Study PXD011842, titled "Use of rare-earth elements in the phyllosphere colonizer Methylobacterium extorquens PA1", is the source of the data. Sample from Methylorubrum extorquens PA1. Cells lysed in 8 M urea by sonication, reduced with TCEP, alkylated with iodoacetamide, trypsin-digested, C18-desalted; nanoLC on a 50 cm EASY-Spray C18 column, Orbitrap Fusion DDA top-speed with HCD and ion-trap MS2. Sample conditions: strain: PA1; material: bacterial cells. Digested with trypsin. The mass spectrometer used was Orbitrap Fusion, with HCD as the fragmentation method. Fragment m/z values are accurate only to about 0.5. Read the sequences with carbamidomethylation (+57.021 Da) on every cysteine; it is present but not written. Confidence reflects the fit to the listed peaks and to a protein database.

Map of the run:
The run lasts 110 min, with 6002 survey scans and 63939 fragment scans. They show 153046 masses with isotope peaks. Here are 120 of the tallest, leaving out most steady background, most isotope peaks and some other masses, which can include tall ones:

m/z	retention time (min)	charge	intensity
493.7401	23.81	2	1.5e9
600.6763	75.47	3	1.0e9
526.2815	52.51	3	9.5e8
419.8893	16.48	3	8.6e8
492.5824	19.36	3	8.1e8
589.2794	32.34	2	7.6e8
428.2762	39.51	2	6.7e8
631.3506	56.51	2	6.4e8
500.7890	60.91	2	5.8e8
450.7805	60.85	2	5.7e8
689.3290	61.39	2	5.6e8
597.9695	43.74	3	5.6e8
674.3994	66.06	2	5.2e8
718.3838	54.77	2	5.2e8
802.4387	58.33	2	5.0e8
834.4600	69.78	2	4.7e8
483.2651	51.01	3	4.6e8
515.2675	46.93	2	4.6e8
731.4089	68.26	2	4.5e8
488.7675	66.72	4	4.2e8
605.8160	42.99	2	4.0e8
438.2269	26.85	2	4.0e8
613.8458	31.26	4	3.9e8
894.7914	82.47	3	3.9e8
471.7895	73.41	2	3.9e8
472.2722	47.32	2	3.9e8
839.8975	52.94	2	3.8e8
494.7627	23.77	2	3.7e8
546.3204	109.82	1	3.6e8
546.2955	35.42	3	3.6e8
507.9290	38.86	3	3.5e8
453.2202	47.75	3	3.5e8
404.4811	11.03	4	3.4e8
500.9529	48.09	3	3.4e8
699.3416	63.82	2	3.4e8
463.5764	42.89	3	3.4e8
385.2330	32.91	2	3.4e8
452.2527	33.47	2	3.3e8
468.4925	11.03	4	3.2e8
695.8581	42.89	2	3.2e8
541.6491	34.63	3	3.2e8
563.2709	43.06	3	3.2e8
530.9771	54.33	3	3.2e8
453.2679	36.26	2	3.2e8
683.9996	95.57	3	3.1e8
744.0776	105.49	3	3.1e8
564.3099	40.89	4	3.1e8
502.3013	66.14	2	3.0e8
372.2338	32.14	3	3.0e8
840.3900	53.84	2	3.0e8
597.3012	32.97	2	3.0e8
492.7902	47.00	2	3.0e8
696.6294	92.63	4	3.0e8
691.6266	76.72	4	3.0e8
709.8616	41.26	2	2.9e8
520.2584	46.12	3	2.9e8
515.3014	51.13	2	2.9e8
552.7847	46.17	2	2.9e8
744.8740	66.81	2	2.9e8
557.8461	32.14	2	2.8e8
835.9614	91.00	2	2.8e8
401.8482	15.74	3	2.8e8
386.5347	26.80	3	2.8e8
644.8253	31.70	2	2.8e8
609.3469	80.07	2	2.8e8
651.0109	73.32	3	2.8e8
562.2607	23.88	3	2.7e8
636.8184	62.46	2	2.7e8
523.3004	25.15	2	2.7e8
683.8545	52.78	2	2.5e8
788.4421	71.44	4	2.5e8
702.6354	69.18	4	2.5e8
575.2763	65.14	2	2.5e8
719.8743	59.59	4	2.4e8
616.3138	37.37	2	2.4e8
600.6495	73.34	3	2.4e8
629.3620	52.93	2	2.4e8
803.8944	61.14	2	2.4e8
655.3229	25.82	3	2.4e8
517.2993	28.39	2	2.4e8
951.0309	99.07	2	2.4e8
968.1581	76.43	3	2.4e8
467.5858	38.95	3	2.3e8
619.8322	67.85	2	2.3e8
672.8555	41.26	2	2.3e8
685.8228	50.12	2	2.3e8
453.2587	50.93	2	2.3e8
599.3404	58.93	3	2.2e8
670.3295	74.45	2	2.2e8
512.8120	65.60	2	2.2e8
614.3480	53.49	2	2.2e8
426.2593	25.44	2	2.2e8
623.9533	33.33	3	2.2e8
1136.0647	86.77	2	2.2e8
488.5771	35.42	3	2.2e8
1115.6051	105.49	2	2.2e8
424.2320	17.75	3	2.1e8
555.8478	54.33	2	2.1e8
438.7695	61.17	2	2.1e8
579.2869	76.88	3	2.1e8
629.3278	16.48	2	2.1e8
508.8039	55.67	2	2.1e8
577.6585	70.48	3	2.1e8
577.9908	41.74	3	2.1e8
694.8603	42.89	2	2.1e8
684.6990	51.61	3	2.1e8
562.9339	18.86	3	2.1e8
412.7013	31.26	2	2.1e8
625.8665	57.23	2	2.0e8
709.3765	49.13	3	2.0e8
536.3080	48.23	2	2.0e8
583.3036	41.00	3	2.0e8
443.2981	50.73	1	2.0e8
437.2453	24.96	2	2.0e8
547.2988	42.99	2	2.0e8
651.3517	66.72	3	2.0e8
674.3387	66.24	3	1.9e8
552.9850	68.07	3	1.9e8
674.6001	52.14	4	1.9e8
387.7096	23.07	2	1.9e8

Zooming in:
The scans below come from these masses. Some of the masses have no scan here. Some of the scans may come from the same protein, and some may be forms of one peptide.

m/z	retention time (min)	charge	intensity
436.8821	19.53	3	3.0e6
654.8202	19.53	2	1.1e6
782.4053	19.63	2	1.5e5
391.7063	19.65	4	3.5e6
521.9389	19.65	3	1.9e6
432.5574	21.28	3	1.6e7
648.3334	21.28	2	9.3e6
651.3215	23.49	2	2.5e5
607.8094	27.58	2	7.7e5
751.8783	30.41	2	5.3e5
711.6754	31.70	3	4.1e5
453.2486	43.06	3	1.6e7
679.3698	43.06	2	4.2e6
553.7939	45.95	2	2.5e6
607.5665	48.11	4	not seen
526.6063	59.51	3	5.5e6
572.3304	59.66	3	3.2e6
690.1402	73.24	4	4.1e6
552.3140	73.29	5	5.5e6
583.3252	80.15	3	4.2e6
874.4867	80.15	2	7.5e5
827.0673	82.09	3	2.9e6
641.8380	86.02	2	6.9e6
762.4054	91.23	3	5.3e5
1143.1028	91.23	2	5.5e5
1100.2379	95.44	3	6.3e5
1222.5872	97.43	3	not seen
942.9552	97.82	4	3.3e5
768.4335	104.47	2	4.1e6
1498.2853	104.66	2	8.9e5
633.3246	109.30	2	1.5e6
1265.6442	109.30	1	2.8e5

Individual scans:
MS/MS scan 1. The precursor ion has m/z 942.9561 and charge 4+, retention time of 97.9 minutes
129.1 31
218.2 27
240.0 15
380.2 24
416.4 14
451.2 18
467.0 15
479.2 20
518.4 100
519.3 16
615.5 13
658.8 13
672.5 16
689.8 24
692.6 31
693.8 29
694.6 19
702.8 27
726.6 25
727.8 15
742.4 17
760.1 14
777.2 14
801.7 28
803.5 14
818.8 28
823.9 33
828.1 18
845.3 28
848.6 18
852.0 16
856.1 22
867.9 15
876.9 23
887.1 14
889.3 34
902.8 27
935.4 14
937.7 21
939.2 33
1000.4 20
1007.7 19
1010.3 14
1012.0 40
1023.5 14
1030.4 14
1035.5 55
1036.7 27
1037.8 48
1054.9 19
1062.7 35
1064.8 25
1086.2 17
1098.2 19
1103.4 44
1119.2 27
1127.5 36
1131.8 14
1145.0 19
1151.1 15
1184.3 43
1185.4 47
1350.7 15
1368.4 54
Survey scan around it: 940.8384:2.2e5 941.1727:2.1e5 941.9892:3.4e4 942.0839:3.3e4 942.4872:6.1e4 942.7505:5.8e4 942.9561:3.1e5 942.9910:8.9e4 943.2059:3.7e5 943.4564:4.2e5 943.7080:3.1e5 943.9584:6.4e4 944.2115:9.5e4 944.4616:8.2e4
Identified fragments: {"218.2": "y2 +AK", "1035.5": "y9", "518.4": "y9^2", "1350.7": "y12 +SLD", "726.6": "y13^2 +T", "848.6": "y15^2 +ML", "1062.7": "y20^2", "1012.0": "y28^3", "1054.9": "y29^3 +K", "1185.4": "y32^3 +YVE", "380.2": "b3 +TDY", "479.2": "b4 +V", "823.9": "b14^2", "902.8": "b16^2 +SA", "1037.8": "b19^2 +VNG", "1103.4": "b20^2 +M", "129.1": "y1-H2O", "1036.7": "y9 iso1"}
Suggested sequence: TDYVEKPEEAKLIESAVNGMLTSLDPHSSYMDAK
Estimated confidence: fairly high
Source protein: Peptidase S41 (BK022_26465, A0A1S1NZK6, Methylorubrum extorquens)

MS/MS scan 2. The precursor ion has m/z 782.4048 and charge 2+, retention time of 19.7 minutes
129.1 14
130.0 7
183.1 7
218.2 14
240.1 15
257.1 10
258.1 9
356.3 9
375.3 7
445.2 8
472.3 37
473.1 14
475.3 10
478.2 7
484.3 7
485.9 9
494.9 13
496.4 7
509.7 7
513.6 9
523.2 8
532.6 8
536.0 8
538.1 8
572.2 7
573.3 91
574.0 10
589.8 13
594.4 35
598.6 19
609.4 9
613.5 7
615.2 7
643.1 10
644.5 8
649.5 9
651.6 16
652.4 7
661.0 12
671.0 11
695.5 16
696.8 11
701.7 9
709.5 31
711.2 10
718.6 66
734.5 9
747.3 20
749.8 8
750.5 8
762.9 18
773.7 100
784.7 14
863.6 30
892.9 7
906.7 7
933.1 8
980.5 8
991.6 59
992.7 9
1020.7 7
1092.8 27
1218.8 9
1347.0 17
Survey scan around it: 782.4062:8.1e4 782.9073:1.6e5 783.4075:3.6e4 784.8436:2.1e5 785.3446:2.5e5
Identified fragments: {"218.2": "y2 +AK", "573.3": "y5 +PEE", "1092.8": "y9", "472.3": "b4", "734.5": "b6 +YV", "863.6": "b7 +E", "991.6": "b8 +K", "496.4": "b8^2", "609.4": "b10^2 +PE", "1347.0": "b11 +E", "709.5": "b12^2 +A", "129.1": "y1-H2O", "538.1": "y9-H2O^2", "773.7": "parent-H2O^2", "473.1": "b4 iso1", "992.7": "b8 iso1"}
Suggested sequence: VRTDYVEKPEEAK
Estimated confidence: fairly high
Source protein: Peptidase S41 (BK022_26465, A0A1S1NZK6, Methylorubrum extorquens)

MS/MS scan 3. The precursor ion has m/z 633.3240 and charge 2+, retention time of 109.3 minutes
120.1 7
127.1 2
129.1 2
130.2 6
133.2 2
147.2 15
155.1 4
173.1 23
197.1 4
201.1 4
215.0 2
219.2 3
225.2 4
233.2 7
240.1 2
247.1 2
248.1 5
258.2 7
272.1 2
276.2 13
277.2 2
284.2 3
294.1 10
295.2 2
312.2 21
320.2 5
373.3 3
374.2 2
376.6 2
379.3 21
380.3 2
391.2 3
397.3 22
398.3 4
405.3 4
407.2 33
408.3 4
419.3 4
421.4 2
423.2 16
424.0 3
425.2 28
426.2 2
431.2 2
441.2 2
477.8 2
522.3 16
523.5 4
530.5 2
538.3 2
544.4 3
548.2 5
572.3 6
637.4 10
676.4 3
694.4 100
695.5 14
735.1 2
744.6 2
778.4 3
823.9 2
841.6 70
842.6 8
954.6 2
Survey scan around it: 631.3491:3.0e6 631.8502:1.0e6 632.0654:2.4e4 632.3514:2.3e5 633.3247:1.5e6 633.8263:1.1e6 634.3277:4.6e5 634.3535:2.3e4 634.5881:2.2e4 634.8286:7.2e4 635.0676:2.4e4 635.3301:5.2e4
Identified fragments: {"147.2": "y1 +K", "276.2": "y2 +E", "423.2": "y3 +F", "522.3": "y4 +V", "637.4": "y5 +D", "694.4": "y6 +G", "841.6": "y7 +F", "954.6": "y8 +L", "225.2": "b2 +(-17.03)-QL", "312.2": "b3 +S", "425.2": "b4 +L", "572.3": "b5 +F", "744.6": "b7 +GD", "129.1": "y1-H2O", "130.2": "y1-NH3", "258.2": "y2-H2O", "405.3": "y3-H2O", "676.4": "y6-H2O", "294.1": "b3-H2O", "407.2": "b4-H2O", "197.1": "a2", "284.2": "a3", "397.3": "a4", "544.4": "a5", "120.1": "Imm-F", "424.0": "y3 iso1", "426.2": "b4 iso1", "523.5": "y4 iso1", "695.5": "y6 iso1", "842.6": "y7 iso1"}
Suggested sequence: (-17.03)-QLSLFGDVFEK
Estimated confidence: high
Source protein: Peptidase S41 (BK022_26465, A0A1S1NZK6, Methylorubrum extorquens)

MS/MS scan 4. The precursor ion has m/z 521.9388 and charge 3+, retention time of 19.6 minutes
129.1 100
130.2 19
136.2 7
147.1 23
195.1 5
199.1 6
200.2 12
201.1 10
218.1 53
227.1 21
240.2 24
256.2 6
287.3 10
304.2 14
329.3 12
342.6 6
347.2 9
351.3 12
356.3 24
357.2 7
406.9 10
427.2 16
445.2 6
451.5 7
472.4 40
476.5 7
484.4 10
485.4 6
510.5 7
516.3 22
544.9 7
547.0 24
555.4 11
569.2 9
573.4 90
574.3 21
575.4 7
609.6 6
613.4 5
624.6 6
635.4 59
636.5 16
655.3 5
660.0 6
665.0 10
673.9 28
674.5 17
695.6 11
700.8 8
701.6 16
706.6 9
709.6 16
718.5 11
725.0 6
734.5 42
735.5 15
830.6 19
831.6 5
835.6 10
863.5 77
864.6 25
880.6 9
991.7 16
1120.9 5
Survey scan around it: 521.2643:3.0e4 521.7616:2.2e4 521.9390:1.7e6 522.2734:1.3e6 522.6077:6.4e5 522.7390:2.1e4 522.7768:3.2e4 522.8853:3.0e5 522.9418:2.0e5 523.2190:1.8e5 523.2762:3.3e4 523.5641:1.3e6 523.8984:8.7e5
Same neutral mass as scan 2, at another charge and at about the same time. Shared peaks include scan 2's b4, b6, b7, b8, b10^2, b12^2, y2 and y5.
Identified fragments: {"147.1": "y1 +K", "218.1": "y2 +A", "347.2": "y3 +E", "476.5": "y4 +E", "573.4": "y5 +P", "287.3": "y5^2", "701.6": "y6 +K", "351.3": "y6^2", "830.6": "y7 +E", "547.0": "y9^2 +YV", "655.3": "y11^2 +TD", "256.2": "b2 +VR", "472.4": "b4 +TD", "635.4": "b5 +Y", "734.5": "b6 +V", "863.5": "b7 +E", "991.7": "b8 +K", "544.9": "b9^2 +P", "609.6": "b10^2 +E", "673.9": "b11^2 +E", "709.6": "b12^2 +A", "200.2": "y2-H2O", "555.4": "y5-H2O", "665.0": "b11-H2O^2", "129.1": "b2^2 or y1-H2O", "329.3": "a3 or y3-H2O", "406.9": "b10^3 or y7-H2O^2", "516.3": "parent-H2O^3", "136.2": "Imm-Y", "574.3": "y5 iso1", "636.5": "b5 iso1", "735.5": "b6 iso1", "831.6": "y7 iso1", "864.6": "b7 iso1"}
Suggested sequence: VRTDYVEKPEEAK
Estimated confidence: high
Source protein: Peptidase S41 (BK022_26465, A0A1S1NZK6, Methylorubrum extorquens)

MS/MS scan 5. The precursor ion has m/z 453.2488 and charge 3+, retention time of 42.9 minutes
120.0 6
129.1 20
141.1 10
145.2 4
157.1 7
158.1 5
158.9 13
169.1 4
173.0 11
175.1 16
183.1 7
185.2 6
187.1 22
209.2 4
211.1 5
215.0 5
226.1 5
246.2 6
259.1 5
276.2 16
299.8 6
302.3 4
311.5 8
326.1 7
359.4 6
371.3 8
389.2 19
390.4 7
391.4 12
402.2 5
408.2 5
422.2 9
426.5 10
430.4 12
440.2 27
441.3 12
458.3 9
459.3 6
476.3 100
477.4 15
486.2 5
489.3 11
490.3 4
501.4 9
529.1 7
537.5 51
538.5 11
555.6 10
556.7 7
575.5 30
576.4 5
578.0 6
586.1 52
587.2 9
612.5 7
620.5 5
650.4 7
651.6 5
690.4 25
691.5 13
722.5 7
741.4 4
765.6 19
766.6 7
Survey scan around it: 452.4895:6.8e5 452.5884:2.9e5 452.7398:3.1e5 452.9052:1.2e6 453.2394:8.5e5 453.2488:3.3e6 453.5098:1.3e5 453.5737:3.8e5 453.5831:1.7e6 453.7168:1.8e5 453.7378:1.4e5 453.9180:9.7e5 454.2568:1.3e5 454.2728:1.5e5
Identified fragments: {"175.1": "y1 +R", "276.2": "y2 +T", "389.2": "y3 +L", "476.3": "y4 +S", "575.5": "y5 +V", "690.4": "y6 +D", "458.3": "b4", "157.1": "y1-H2O", "371.3": "y3-H2O", "440.2": "b4-H2O", "650.4": "b6-H2O", "173.0": "a2", "477.4": "y4 iso1", "576.4": "y5 iso1", "691.5": "y6 iso1"}
Suggested sequence: EAKEPLDVSLTR
Estimated confidence: high
Source protein: Peptidase S41 (BK022_26465, A0A1S1NZK6, Methylorubrum extorquens)

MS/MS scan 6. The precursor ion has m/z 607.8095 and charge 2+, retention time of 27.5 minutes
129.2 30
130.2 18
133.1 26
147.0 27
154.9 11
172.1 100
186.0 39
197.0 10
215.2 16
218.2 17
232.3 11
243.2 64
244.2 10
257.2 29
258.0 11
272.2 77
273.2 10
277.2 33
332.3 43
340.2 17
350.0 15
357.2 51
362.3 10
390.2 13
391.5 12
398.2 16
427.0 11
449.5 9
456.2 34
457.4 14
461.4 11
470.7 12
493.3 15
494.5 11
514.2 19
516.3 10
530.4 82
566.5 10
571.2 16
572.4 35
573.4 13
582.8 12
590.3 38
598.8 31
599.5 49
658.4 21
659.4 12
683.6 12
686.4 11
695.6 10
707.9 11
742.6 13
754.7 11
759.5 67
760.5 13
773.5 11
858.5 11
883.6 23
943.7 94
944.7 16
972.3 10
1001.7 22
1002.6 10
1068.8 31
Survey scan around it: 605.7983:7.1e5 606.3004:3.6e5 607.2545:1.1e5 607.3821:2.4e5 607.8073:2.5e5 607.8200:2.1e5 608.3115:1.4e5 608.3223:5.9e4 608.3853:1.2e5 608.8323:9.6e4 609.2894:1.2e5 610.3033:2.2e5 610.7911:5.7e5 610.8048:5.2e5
Identified fragments: {"133.1": "y1 +N", "362.3": "y3 +TQ", "530.4": "y5 +PA", "658.4": "y6 +K", "759.5": "y7 +T", "858.5": "y8 +V", "172.1": "b2 +(+43.01)-GA", "243.2": "b3 +A", "357.2": "b4 +N", "456.2": "b5 +V", "340.2": "b4-NH3", "215.2": "a3", "598.8": "parent-H2O^2", "457.4": "b5 iso1", "659.4": "y6 iso1", "760.5": "y7 iso1"}
Suggested sequence: (+43.01)-GAANVTKPATQN
Estimated confidence: fairly high
Source protein: Peptidase S41 (BK022_26465, A0A1S1NZK6, Methylorubrum extorquens)

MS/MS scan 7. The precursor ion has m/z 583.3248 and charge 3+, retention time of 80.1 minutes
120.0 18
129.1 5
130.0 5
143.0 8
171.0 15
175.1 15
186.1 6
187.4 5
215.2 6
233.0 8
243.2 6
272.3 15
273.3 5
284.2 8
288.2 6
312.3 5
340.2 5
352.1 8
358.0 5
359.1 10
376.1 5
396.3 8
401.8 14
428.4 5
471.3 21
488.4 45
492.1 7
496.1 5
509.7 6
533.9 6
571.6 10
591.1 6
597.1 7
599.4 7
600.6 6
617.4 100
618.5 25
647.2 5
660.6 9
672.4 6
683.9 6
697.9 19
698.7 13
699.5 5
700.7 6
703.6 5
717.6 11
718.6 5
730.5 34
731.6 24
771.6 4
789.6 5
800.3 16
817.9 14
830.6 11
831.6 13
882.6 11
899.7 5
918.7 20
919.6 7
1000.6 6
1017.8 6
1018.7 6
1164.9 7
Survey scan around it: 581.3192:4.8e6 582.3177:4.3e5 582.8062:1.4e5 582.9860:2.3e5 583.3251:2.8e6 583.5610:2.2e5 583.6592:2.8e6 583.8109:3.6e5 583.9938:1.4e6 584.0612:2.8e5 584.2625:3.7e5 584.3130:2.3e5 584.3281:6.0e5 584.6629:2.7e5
Identified fragments: {"175.1": "y1 +R", "288.2": "y2 +I", "359.1": "y3 +A", "488.4": "y4 +E", "617.4": "y5 +E", "730.5": "y6 +I", "831.6": "y7 +T", "918.7": "y8 +S", "1017.8": "y9 +V", "789.6": "y14^2", "817.9": "y15^2 +G", "171.0": "b2 +IG", "471.3": "b5 +DGK", "830.6": "b8 +IFV", "1018.7": "b10 +ST", "599.4": "y5-H2O", "899.7": "b9-H2O", "120.0": "Imm-F", "618.5": "y5 iso1", "919.6": "y8 iso1"}
Suggested sequence: IGDGKIFVSTIEEAIR
Estimated confidence: high
Source protein: Nitrogen regulatory protein P-II (Mchl_2651, B7KNQ2, Methylorubrum extorquens)

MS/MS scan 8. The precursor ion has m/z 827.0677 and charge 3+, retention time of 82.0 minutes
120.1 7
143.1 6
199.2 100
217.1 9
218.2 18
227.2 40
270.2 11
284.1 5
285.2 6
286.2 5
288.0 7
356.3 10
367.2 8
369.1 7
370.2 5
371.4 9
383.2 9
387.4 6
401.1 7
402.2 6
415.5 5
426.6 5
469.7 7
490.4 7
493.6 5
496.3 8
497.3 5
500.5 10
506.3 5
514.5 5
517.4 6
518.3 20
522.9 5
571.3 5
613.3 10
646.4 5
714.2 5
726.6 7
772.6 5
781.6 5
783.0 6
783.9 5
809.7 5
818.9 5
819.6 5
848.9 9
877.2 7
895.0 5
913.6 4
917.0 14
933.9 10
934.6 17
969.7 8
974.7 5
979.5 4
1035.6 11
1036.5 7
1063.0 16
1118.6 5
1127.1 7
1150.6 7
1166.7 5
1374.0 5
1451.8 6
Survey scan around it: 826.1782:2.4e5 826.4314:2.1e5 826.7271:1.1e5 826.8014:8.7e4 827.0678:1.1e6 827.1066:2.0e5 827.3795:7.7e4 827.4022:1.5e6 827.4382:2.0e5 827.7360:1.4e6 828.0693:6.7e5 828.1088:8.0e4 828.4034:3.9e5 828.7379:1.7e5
Compared with scan 1, the neutral mass is about 1289.61 Da lighter. Shared peaks include scan 1's y2, y9, y9^2 and y13^2.
Identified fragments: {"218.2": "y2 +AK", "1035.6": "y9", "518.3": "y9^2", "1150.6": "y10 +D", "1451.8": "y13 +TSL", "726.6": "y13^2", "783.0": "y14^2 +L", "877.2": "y16^2 +GM", "933.9": "y17^2 +N", "1127.1": "y21^2", "227.2": "b2 +LI", "356.3": "b3 +E", "514.5": "b5 +SA", "613.3": "b6 +V", "496.3": "b5-H2O", "199.2": "a2", "1036.5": "y9 iso1"}
Suggested sequence: LIESAVNGMLTSLDPHSSYMDAK
Estimated confidence: high
Source protein: Peptidase S41 (BK022_26465, A0A1S1NZK6, Methylorubrum extorquens)

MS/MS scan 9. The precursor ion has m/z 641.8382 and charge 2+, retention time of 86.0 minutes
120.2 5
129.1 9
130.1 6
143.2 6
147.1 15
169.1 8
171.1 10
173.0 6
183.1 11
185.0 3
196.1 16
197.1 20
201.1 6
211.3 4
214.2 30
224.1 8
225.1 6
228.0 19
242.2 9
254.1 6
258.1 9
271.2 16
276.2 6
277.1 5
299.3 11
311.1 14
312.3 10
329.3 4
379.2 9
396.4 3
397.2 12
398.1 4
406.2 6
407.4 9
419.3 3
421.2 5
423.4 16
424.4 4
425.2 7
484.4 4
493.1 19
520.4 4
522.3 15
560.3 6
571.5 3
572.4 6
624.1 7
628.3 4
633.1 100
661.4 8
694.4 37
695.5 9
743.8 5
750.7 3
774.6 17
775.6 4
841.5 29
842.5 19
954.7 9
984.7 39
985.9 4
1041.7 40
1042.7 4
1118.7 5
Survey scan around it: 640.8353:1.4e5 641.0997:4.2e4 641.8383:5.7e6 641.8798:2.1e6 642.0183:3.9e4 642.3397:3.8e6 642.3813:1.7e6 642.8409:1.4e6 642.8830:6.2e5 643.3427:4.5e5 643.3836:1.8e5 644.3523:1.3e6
Relative to scan 3, the neutral mass is about 17.03 Da heavier. Shared peaks include scan 3's y1, y2, y3, y4, y6, y7 and y8. Shifted by that mass: scan 3's b2 to 242.2, b3 to 329.3.
Identified fragments: {"147.1": "y1 +K", "276.2": "y2 +E", "423.4": "y3 +F", "522.3": "y4 +V", "694.4": "y6 +GD", "841.5": "y7 +F", "954.7": "y8 +L", "1041.7": "y9 +S", "242.2": "b2 +QL", "329.3": "b3 +S", "129.1": "y1-H2O", "258.1": "y2-H2O", "406.2": "y3-NH3", "224.1": "b2-H2O", "311.1": "b3-H2O", "425.2": "b4-NH3", "571.5": "b5-H2O", "572.4": "b5-NH3", "628.3": "b6-H2O", "1118.7": "b10-H2O", "214.2": "a2", "633.1": "parent-H2O^2", "120.2": "Imm-F", "695.5": "y6 iso1", "1042.7": "y9 iso1"}
Suggested sequence: QLSLFGDVFEK
Estimated confidence: high
Source protein: Peptidase S41 (BK022_26465, A0A1S1NZK6, Methylorubrum extorquens)

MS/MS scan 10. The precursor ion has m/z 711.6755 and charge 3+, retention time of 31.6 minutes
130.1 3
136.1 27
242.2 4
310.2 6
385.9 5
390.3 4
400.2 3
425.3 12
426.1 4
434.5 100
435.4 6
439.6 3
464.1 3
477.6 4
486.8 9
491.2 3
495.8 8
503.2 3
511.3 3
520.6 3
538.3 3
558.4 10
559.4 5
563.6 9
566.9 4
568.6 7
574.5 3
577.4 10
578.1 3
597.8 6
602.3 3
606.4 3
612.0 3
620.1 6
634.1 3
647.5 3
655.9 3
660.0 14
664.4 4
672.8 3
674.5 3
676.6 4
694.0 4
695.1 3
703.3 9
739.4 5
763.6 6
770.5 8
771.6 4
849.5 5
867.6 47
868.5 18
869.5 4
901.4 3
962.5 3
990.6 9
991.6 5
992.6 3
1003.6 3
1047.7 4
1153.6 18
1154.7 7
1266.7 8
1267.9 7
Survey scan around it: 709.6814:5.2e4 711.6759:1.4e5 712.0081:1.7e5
Identified fragments: {"390.3": "y3 +KDK", "558.4": "y5 +PA", "770.5": "y7 +PD", "385.9": "y7^2", "867.6": "y8 +P", "434.5": "y8^2", "990.6": "b10", "1153.6": "b11 +Y", "577.4": "b11^2", "1266.7": "b12 +I", "849.5": "y8-H2O", "563.6": "y10-H2O^2", "901.4": "b9-H2O", "486.8": "b10-H2O^2", "136.1": "Imm-Y", "771.6": "y7 iso1", "868.5": "y8 iso1", "991.6": "b10 iso1", "1154.7": "b11 iso1"}
Suggested sequence: DTEERGGSSAYIPPDPAKDK
Estimated confidence: fairly high
Source protein: Peptidase S41 (BK022_26465, A0A1S1NZK6, Methylorubrum extorquens)

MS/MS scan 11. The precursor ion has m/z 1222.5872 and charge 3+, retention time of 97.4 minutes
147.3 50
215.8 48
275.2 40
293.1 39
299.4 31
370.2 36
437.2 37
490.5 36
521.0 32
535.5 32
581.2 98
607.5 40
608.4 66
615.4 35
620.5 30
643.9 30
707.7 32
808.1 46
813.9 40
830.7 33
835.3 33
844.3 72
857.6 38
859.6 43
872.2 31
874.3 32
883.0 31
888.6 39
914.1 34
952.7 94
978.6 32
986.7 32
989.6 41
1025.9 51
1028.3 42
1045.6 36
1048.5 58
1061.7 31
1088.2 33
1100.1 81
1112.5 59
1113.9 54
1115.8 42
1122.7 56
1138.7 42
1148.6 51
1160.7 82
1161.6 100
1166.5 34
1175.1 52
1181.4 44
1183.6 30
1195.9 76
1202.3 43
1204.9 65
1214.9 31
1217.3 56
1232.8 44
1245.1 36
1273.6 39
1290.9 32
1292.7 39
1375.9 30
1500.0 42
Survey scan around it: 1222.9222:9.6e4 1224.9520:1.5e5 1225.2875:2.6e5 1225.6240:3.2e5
Identified fragments: none made
Suggested sequence: unknown

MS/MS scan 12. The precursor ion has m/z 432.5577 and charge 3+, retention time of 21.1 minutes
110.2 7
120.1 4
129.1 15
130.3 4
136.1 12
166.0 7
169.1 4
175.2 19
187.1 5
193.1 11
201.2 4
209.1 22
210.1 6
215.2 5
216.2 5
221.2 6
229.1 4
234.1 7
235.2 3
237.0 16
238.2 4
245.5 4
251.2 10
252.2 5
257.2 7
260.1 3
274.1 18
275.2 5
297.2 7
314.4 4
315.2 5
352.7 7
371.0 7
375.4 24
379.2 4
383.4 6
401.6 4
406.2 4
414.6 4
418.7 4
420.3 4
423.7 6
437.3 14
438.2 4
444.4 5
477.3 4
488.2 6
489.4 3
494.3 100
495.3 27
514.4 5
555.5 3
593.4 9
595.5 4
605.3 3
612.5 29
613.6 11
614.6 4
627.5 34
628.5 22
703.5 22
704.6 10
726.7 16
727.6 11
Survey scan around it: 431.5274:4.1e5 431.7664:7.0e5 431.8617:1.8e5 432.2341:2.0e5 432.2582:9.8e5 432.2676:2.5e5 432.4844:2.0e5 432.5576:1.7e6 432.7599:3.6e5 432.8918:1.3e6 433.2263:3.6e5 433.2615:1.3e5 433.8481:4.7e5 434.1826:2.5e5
Identified fragments: {"175.2": "y1 +R", "274.1": "y2 +V", "437.3": "y3 +Y", "494.3": "y4 +G", "593.4": "y5 +V", "216.2": "b2 +SK", "315.2": "b3 +V", "444.4": "b4 +E", "477.3": "y4-NH3", "136.1": "Imm-Y", "438.2": "y3 iso1", "495.3": "y4 iso1"}
Suggested sequence: SKVESGDVGYVR
Estimated confidence: high
Source protein: Peptidase S41 (BK022_26465, A0A1S1NZK6, Methylorubrum extorquens)

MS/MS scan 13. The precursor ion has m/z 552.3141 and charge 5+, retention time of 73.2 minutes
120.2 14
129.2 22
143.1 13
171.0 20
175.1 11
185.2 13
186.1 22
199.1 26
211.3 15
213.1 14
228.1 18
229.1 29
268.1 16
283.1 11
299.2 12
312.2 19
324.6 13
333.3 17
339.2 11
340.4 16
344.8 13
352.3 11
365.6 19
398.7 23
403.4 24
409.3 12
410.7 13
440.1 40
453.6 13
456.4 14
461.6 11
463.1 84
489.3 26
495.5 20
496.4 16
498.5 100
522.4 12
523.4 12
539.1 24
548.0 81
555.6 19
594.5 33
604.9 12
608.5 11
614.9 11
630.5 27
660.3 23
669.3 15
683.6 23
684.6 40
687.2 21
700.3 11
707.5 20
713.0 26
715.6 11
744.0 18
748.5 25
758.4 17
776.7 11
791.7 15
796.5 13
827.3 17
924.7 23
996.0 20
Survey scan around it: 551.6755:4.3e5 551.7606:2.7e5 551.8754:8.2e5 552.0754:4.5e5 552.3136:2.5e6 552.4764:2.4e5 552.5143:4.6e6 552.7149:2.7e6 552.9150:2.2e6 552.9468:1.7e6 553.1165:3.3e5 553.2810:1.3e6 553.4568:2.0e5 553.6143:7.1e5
Identified fragments: {"175.1": "y1 +R", "440.1": "y3 +HK", "555.6": "y4 +D", "683.6": "y5 +Q", "796.5": "y6 +L", "924.7": "y8 +GA", "463.1": "y8^2", "498.5": "y9^2 +A", "548.0": "y10^2 +V", "791.7": "y15^2", "827.3": "y16^2 +A", "684.6": "y21^3", "186.1": "b2 +GK", "283.1": "b3 +P", "495.5": "b5 +IV", "594.5": "b6 +V", "707.5": "b7 +L"}
Suggested sequence: GKPIVVLVNGGAASASEIVAGALQDHKR
Estimated confidence: high
Source protein: Peptidase S41 (BK022_26465, A0A1S1NZK6, Methylorubrum extorquens)

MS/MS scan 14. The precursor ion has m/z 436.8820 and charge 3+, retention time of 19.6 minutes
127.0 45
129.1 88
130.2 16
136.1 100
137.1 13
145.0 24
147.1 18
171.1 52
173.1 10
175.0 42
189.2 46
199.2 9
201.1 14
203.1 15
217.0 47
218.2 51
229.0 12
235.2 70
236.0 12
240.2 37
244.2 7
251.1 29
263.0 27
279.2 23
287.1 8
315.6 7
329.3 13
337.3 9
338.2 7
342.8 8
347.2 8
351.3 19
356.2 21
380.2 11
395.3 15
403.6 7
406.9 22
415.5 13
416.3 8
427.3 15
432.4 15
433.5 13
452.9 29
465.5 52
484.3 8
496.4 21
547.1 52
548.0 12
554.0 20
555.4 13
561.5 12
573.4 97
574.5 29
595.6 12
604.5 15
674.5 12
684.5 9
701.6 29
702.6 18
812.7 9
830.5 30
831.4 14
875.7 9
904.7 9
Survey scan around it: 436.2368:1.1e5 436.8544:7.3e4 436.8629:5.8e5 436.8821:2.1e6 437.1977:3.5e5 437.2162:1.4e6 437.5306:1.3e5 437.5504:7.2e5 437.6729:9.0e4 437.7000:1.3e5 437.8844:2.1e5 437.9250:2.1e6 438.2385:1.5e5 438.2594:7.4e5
Against scan 4, the neutral mass is about 255.17 Da lighter. Recurring here: that scan's y2, y3, y5, y5^2, y6, y6^2, y7 and y9^2. Moved by the same mass: that scan's b4 to 217.0 (b2 here), b5 to 380.2 (b3 here).
Identified fragments: {"147.1": "y1 +K", "218.2": "y2 +A", "347.2": "y3 +E", "573.4": "y5 +PE", "287.1": "y5^2", "701.6": "y6 +K", "351.3": "y6^2", "830.5": "y7 +E", "465.5": "y8^2 +V", "547.1": "y9^2 +Y", "604.5": "y10^2 +D", "403.6": "y10^3", "217.0": "b2 +TD", "380.2": "b3 +Y", "129.1": "y1-H2O", "329.3": "y3-H2O", "199.2": "b2-H2O", "189.2": "a2", "136.1": "Imm-Y", "574.5": "y5 iso1", "831.4": "y7 iso1"}
Suggested sequence: TDYVEKPEEAK
Estimated confidence: high
Source protein: Peptidase S41 (BK022_26465, A0A1S1NZK6, Methylorubrum extorquens)

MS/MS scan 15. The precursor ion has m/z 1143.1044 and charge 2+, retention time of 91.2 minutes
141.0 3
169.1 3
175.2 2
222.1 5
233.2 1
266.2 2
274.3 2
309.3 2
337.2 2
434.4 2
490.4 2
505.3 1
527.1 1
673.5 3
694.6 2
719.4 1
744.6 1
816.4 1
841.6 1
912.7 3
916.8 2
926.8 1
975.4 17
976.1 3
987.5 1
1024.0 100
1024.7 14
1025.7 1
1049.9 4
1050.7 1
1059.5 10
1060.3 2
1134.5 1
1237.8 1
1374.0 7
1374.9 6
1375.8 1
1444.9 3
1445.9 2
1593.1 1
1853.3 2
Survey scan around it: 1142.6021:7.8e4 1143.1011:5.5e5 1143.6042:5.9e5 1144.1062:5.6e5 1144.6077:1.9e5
Identified fragments: {"175.2": "y1 +R", "274.3": "y2 +V", "490.4": "y4 +SE", "1049.9": "y9", "1374.0": "y12 +PVQ", "1444.9": "y13 +A", "975.4": "y17^2", "1024.0": "y18^2 +P", "1059.5": "y19^2 +A", "169.1": "b2 +AP", "337.2": "b4 +AP", "912.7": "b9", "222.1": "b3-H2O", "141.0": "a2", "1050.7": "y9 iso1", "1374.9": "y12 iso1", "1445.9": "y13 iso1"}
Suggested sequence: APAPPPYFAPVQPYSIVSEVR
Estimated confidence: high
Source protein: Acyloxyacyl hydrolase (KEC54_08880, A0A1P8QWJ4, Methylorubrum extorquens)

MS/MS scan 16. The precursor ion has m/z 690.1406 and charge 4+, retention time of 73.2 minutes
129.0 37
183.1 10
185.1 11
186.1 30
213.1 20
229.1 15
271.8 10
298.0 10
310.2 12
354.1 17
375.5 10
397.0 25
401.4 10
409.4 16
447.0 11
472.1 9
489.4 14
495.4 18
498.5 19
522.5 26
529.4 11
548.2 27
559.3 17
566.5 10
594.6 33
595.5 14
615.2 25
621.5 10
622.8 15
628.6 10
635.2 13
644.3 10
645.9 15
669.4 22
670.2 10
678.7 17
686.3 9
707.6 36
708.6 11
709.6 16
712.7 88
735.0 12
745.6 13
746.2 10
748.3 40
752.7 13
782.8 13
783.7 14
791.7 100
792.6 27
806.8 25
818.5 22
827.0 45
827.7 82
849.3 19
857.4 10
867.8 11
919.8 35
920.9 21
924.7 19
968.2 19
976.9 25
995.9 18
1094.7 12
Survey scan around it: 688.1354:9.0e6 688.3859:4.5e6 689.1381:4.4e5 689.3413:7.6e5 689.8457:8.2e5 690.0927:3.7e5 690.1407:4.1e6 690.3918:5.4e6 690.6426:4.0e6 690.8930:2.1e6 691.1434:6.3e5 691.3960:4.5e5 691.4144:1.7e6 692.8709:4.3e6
The same neutral mass as scan 13, at another charge and at about the same time. Recurring here: that scan's b5, b6, b7, y8, y9^2, y10^2, y15^2 and y16^2.
Identified fragments: {"867.8": "y7", "924.7": "y8 +G", "498.5": "y9^2 +A", "1094.7": "y10 +V", "548.2": "y10^2", "712.7": "y13^2 +SEI", "748.3": "y14^2 +A", "791.7": "y15^2 +S", "827.0": "y16^2 +A", "919.8": "y19^2 +GGA", "976.9": "y20^2 +N", "186.1": "b2 +GK", "495.4": "b5 +PIV", "594.6": "b6 +V", "298.0": "b6^2", "707.6": "b7 +L", "806.8": "b8 +V", "595.5": "b6 iso1", "708.6": "b7 iso1"}
Suggested sequence: GKPIVVLVNGGAASASEIVAGALQDHKR
Estimated confidence: high
Source protein: Peptidase S41 (BK022_26465, A0A1S1NZK6, Methylorubrum extorquens)

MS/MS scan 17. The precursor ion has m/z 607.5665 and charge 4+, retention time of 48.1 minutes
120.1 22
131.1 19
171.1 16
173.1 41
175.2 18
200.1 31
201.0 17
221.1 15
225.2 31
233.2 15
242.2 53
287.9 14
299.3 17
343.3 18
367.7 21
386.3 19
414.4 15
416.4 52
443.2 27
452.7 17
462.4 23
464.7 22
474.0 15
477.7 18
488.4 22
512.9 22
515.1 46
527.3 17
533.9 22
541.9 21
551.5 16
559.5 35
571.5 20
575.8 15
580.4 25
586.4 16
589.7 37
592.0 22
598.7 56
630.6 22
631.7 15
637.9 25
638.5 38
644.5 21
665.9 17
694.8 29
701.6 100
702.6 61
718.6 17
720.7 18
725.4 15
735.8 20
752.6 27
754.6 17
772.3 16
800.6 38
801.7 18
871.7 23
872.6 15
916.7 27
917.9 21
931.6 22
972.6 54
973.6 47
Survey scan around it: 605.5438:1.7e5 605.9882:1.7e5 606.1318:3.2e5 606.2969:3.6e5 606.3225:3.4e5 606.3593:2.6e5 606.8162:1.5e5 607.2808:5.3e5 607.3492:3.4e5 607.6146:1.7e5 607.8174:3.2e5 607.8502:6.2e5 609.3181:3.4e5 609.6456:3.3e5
Identified fragments: none made
Suggested sequence: no confident match

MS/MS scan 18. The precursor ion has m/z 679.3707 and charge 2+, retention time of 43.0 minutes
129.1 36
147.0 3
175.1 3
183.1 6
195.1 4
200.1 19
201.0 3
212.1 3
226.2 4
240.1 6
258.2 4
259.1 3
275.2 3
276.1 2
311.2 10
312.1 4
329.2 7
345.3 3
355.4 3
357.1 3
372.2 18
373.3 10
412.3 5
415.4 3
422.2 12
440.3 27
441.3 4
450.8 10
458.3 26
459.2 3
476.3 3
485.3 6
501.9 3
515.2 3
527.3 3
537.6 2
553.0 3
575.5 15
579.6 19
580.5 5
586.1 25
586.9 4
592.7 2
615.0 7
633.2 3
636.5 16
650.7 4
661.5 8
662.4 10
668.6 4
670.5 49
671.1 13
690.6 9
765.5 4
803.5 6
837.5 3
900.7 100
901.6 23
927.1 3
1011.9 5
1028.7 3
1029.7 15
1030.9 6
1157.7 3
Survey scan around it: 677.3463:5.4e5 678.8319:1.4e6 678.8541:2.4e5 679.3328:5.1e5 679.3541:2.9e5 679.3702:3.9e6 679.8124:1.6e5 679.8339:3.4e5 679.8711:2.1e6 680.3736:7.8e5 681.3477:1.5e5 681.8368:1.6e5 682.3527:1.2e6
Same neutral mass as scan 5, in a different charge state and at about the same time. The peaks in common include scan 5's b4, y4, y5 and y6.
Identified fragments: {"476.3": "y4", "575.5": "y5 +V", "690.6": "y6 +D", "900.7": "y8 +PL", "450.8": "y8^2", "1029.7": "y9 +E", "1157.7": "y10 +K", "579.6": "y10^2", "615.0": "y11^2 +A", "329.2": "b3 +EAK", "458.3": "b4 +E", "668.6": "b6 +PL", "258.2": "y2-H2O", "311.2": "b3-H2O", "440.3": "b4-H2O", "765.5": "b7-H2O", "670.5": "parent-H2O^2", "459.2": "b4 iso1", "901.6": "y8 iso1", "1030.9": "y9 iso1"}
Suggested sequence: EAKEPLDVSLTR
Estimated confidence: high
Source protein: Peptidase S41 (BK022_26465, A0A1S1NZK6, Methylorubrum extorquens)

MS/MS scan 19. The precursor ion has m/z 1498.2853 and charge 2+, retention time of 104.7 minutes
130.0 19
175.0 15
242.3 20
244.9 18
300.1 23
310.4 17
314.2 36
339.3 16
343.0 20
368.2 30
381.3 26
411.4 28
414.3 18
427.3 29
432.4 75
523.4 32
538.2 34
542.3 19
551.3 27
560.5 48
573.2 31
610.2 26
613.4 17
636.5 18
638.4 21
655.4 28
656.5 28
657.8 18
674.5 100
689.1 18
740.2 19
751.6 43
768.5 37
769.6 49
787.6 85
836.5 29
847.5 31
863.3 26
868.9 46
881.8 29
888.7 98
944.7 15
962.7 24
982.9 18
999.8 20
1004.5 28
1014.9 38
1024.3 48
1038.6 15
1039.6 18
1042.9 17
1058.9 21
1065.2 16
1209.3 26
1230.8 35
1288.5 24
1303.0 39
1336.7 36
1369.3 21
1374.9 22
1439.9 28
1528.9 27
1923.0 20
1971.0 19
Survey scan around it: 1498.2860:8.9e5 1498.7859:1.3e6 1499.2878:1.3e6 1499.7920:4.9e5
Identified fragments: {"432.4": "y4", "560.5": "y5 +Q", "674.5": "y6 +N", "787.6": "y7 +L", "888.7": "y8 +T", "1528.9": "y14", "242.3": "b3 +AGL", "655.4": "b7", "768.5": "b8 +I", "881.8": "b9 +I", "414.3": "y4-H2O", "769.6": "y7-H2O", "523.4": "b6-NH3", "638.4": "b7-NH3", "751.6": "b8-NH3"}
Suggested sequence: AGLLANDIITQIDEDQVQGLTLNQAVDK
Estimated confidence: fairly high
Source protein: Peptidase S41 (BK022_26465, A0A1S1NZK6, Methylorubrum extorquens)

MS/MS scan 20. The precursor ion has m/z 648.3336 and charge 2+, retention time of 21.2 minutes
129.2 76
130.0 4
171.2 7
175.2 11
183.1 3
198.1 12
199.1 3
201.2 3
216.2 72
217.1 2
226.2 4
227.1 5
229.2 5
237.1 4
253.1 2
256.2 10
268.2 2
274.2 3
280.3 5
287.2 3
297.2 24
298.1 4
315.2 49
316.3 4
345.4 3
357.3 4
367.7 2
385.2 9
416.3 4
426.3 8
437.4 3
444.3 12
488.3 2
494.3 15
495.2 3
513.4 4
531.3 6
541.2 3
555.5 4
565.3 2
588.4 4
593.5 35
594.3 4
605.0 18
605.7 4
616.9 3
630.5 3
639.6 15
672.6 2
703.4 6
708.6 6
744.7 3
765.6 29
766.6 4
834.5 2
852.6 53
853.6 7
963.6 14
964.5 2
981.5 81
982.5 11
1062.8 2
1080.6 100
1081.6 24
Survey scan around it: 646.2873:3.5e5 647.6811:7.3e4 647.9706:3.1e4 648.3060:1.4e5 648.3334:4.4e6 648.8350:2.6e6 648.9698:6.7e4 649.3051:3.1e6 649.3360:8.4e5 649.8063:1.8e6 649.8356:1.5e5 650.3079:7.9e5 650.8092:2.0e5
Same neutral mass as scan 12, at another charge and at about the same time. Shared peaks include that scan's b2, b3, b4, y1, y2, y3, y4 and y5.
Identified fragments: {"175.2": "y1 +R", "274.2": "y2 +V", "437.4": "y3 +Y", "494.3": "y4 +G", "593.5": "y5 +V", "708.6": "y6 +D", "765.6": "y7 +G", "852.6": "y8 +S", "981.5": "y9 +E", "1080.6": "y10 +V", "605.0": "y11^2 +K", "216.2": "b2 +SK", "315.2": "b3 +V", "444.3": "b4 +E", "531.3": "b5 +S", "588.4": "b6 +G", "703.4": "b7 +D", "256.2": "y2-H2O", "834.5": "y8-H2O", "963.6": "y9-H2O", "198.1": "b2-H2O", "297.2": "b3-H2O", "426.3": "b4-H2O", "513.4": "b5-H2O", "287.2": "a3", "416.3": "a4", "639.6": "parent-H2O^2", "495.2": "y4 iso1", "594.3": "y5 iso1", "766.6": "y7 iso1", "853.6": "y8 iso1", "982.5": "y9 iso1", "1081.6": "y10 iso1"}
Suggested sequence: SKVESGDVGYVR
Estimated confidence: high
Source protein: Peptidase S41 (BK022_26465, A0A1S1NZK6, Methylorubrum extorquens)

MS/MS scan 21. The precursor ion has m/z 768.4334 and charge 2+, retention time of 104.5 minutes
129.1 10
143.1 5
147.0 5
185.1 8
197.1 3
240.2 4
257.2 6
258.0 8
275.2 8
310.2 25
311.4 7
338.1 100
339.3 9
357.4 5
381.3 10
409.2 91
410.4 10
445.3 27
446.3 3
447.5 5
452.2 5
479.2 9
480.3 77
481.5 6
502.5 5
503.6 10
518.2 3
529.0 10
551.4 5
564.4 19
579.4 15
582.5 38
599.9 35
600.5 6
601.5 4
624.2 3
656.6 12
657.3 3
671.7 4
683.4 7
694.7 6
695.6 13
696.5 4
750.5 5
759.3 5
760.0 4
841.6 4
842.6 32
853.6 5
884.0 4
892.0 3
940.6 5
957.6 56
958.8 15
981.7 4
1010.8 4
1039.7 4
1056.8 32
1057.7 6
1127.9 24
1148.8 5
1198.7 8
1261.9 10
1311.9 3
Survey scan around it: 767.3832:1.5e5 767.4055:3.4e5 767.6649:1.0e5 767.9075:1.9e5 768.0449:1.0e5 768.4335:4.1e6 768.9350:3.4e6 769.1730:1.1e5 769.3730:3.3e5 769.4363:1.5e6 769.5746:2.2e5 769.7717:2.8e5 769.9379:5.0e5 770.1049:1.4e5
Identified fragments: {"275.2": "y2 +QK", "445.3": "y4 +GI", "582.5": "y5 +H", "695.6": "y6 +L", "842.6": "y7 +F", "957.6": "y8 +D", "479.2": "y8^2", "1056.8": "y9 +V", "529.0": "y9^2", "1127.9": "y10 +A", "1198.7": "y11 +A", "599.9": "y11^2", "1311.9": "y12 +I", "656.6": "y12^2", "338.1": "b3 +(-17.03)-QLI", "409.2": "b4 +A", "480.3": "b5 +A", "579.4": "b6 +V", "841.6": "b8 +DF", "1148.8": "b11 +LHG", "1261.9": "b12 +I", "129.1": "y1-H2O", "257.2": "y2-H2O", "940.6": "y8-NH3", "1039.7": "y9-NH3", "310.2": "a3", "381.3": "a4", "551.4": "a6", "564.4": "y5-H2O or y10^2", "410.4": "b4 iso1", "446.3": "y4 iso1", "481.5": "b5 iso1", "696.5": "y6 iso1", "958.8": "y8 iso1", "1057.7": "y9 iso1"}
Suggested sequence: (-17.03)-QLIAAVDFLHGIQK
Estimated confidence: high
Source protein: Peptidase S41 (BK022_26465, A0A1S1NZK6, Methylorubrum extorquens)

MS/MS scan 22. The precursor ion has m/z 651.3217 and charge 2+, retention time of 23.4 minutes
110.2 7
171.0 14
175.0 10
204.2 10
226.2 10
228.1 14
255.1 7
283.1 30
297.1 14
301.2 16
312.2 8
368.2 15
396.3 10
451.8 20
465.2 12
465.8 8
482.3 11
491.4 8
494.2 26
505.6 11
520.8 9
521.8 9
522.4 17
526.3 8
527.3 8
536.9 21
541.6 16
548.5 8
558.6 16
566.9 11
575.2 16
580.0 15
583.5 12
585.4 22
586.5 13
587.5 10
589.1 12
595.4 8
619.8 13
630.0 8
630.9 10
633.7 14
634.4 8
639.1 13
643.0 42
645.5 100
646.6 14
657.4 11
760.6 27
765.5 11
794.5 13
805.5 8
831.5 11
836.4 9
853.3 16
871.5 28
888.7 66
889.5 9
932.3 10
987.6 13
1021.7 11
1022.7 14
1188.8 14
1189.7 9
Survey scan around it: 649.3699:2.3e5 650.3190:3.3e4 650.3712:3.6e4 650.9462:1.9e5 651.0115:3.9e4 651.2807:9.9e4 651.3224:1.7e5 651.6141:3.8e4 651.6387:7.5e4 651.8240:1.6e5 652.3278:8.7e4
Identified fragments: {"204.2": "y2 +GK", "491.4": "y5 +SAE", "548.5": "y6 +G", "645.5": "y7 +P", "760.6": "y8 +D", "888.7": "y9 +Q", "987.6": "y10 +V", "1188.8": "y13 +GGS", "228.1": "b3 +IGG", "657.4": "b7", "871.5": "y9-NH3", "396.3": "b5-H2O", "794.5": "b9-NH3", "646.6": "y7 iso1", "1189.7": "y13 iso1"}
Suggested sequence: IGGSVQDPGSAEGK
Estimated confidence: high
Source protein: Acyloxyacyl hydrolase (KEC54_08880, A0A1P8QWJ4, Methylorubrum extorquens)

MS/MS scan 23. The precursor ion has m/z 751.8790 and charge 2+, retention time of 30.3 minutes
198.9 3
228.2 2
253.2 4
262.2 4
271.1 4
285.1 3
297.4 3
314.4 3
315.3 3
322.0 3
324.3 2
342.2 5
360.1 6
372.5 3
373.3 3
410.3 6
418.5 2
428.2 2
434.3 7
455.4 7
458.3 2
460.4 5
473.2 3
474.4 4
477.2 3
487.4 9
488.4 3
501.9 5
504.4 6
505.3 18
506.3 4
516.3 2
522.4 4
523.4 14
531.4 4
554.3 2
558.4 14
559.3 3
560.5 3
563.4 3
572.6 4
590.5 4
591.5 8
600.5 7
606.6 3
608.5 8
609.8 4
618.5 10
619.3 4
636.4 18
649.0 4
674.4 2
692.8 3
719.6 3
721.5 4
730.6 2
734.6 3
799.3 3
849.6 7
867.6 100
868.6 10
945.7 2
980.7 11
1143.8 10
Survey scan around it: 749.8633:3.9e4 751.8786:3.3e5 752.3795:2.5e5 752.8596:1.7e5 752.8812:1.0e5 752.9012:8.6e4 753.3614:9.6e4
Relative to scan 10, this peptide measures about 630.26 Da lighter. Shared peaks include that scan's y5, y8 and y8^2. Moved by the same mass: scan 10's b11 to 523.4 (b6 here), b12 to 636.4 (b7 here).
Identified fragments: {"262.2": "y2 +DK", "558.4": "y5 +PAK", "867.6": "y8 +PPD", "434.3": "y8^2", "980.7": "y9 +I", "1143.8": "y10 +Y", "523.4": "b6", "636.4": "b7 +I", "945.7": "b10 +PPD", "373.3": "y3-NH3", "849.6": "y8-H2O", "271.1": "b4-H2O", "342.2": "b5-H2O", "505.3": "b6-H2O", "618.5": "b7-H2O", "559.3": "y5 iso1", "868.6": "y8 iso1"}
Suggested sequence: GGSSAYIPPDPAKDK
Estimated confidence: fairly high
Source protein: Peptidase S41 (BK022_26465, A0A1S1NZK6, Methylorubrum extorquens)

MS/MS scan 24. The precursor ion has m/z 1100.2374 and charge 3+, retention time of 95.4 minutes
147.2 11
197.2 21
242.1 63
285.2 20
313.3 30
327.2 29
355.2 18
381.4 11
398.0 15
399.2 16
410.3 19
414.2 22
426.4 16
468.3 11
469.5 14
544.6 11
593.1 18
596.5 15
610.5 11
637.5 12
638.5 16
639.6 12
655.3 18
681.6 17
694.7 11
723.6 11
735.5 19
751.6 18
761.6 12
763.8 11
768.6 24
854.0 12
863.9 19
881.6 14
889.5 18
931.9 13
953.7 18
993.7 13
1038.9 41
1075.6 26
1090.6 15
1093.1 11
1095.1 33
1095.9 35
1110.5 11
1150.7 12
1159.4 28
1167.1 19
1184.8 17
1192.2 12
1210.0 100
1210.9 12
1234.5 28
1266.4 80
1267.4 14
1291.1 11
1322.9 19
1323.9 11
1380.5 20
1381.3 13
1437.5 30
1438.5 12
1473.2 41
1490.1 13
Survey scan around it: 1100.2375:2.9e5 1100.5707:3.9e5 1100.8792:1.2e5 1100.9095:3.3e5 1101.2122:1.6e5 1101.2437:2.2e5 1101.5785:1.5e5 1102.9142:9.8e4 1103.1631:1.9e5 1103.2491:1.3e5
Against scan 19, the neutral mass is about 303.13 Da heavier. Recurring here: that scan's b3, b7, b8 and b9. Moved by the same mass: scan 19's y4 to 735.5 (y6 here), y7 to 1090.6 (y9 here).
Identified fragments: {"735.5": "y6", "1090.6": "y9 +LNQ", "596.5": "y10^2 +T", "681.6": "y12^2 +GL", "1038.9": "y18^2", "1095.1": "y19^2 +I", "1159.4": "y20^2 +Q", "1210.0": "y21^2 +T", "1266.4": "y22^2 +I", "1322.9": "y23^2 +I", "1380.5": "y24^2 +D", "1437.5": "y25^2 +N", "1473.2": "y26^2 +A", "242.1": "b3 +AGL", "355.2": "b4 +L", "426.4": "b5 +A", "655.3": "b7 +ND", "768.6": "b8 +I", "881.6": "b9 +I", "637.5": "b7-H2O", "638.5": "b7-NH3", "751.6": "b8-NH3"}
Suggested sequence: AGLLANDIITQIDEDQVQGLTLNQAVDKM(+15.99)R
Estimated confidence: high
Source protein: Peptidase S41 (BK022_26465, A0A1S1NZK6, Methylorubrum extorquens)

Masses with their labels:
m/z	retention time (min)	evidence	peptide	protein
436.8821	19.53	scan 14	TDYVEKPEEAK	Peptidase S41 (A0A1S1NZK6)
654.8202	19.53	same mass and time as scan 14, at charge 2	TDYVEKPEEAK	Peptidase S41 (A0A1S1NZK6)
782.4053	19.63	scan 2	VRTDYVEKPEEAK	Peptidase S41 (A0A1S1NZK6)
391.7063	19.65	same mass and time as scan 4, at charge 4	VRTDYVEKPEEAK	Peptidase S41 (A0A1S1NZK6)
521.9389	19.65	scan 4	VRTDYVEKPEEAK	Peptidase S41 (A0A1S1NZK6)
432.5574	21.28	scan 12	SKVESGDVGYVR	Peptidase S41 (A0A1S1NZK6)
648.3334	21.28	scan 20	SKVESGDVGYVR	Peptidase S41 (A0A1S1NZK6)
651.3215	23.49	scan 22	IGGSVQDPGSAEGK	Acyloxyacyl hydrolase (A0A1P8QWJ4)
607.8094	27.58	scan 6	(+43.01)-GAANVTKPATQN	Peptidase S41 (A0A1S1NZK6)
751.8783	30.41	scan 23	GGSSAYIPPDPAKDK	Peptidase S41 (A0A1S1NZK6)
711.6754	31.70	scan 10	DTEERGGSSAYIPPDPAKDK	Peptidase S41 (A0A1S1NZK6)
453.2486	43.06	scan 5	EAKEPLDVSLTR	Peptidase S41 (A0A1S1NZK6)
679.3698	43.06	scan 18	EAKEPLDVSLTR	Peptidase S41 (A0A1S1NZK6)
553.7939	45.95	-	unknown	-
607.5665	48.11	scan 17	unknown	-
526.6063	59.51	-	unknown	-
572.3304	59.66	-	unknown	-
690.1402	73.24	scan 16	GKPIVVLVNGGAASASEIVAGALQDHKR	Peptidase S41 (A0A1S1NZK6)
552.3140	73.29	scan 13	GKPIVVLVNGGAASASEIVAGALQDHKR	Peptidase S41 (A0A1S1NZK6)
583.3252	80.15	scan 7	IGDGKIFVSTIEEAIR	Nitrogen regulatory protein P-II (B7KNQ2)
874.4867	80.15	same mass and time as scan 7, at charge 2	IGDGKIFVSTIEEAIR	Nitrogen regulatory protein P-II (B7KNQ2)
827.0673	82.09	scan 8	LIESAVNGMLTSLDPHSSYMDAK	Peptidase S41 (A0A1S1NZK6)
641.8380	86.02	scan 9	QLSLFGDVFEK	Peptidase S41 (A0A1S1NZK6)
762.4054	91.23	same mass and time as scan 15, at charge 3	APAPPPYFAPVQPYSIVSEVR	Acyloxyacyl hydrolase (A0A1P8QWJ4)
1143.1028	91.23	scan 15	APAPPPYFAPVQPYSIVSEVR	Acyloxyacyl hydrolase (A0A1P8QWJ4)
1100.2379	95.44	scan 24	AGLLANDIITQIDEDQVQGLTLNQAVDKM(+15.99)R	Peptidase S41 (A0A1S1NZK6)
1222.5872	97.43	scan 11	unknown	-
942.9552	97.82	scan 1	TDYVEKPEEAKLIESAVNGMLTSLDPHSSYMDAK	Peptidase S41 (A0A1S1NZK6)
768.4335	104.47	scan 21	(-17.03)-QLIAAVDFLHGIQK	Peptidase S41 (A0A1S1NZK6)
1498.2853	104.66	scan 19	AGLLANDIITQIDEDQVQGLTLNQAVDK	Peptidase S41 (A0A1S1NZK6)
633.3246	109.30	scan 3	(-17.03)-QLSLFGDVFEK	Peptidase S41 (A0A1S1NZK6)
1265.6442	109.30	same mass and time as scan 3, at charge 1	(-17.03)-QLSLFGDVFEK	Peptidase S41 (A0A1S1NZK6)

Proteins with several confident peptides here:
- Scans 1, 2, 3, 4, 5, 6, 8, 9, 10, 12, 13, 14, 16, 18, 19, 20, 21, 23 and 24: 14 peptides of Peptidase S41 (BK022_26465, A0A1S1NZK6, Methylorubrum extorquens). These scans cover residues 42-88, 129-158, 173-184, 194-205, 288-315 and 395-440 of its 440 residues.
- Scans 15 and 22: 2 peptides of Acyloxyacyl hydrolase (KEC54_08880, A0A1P8QWJ4, Methylorubrum extorquens). These scans cover residues 31-65 of its 212 residues.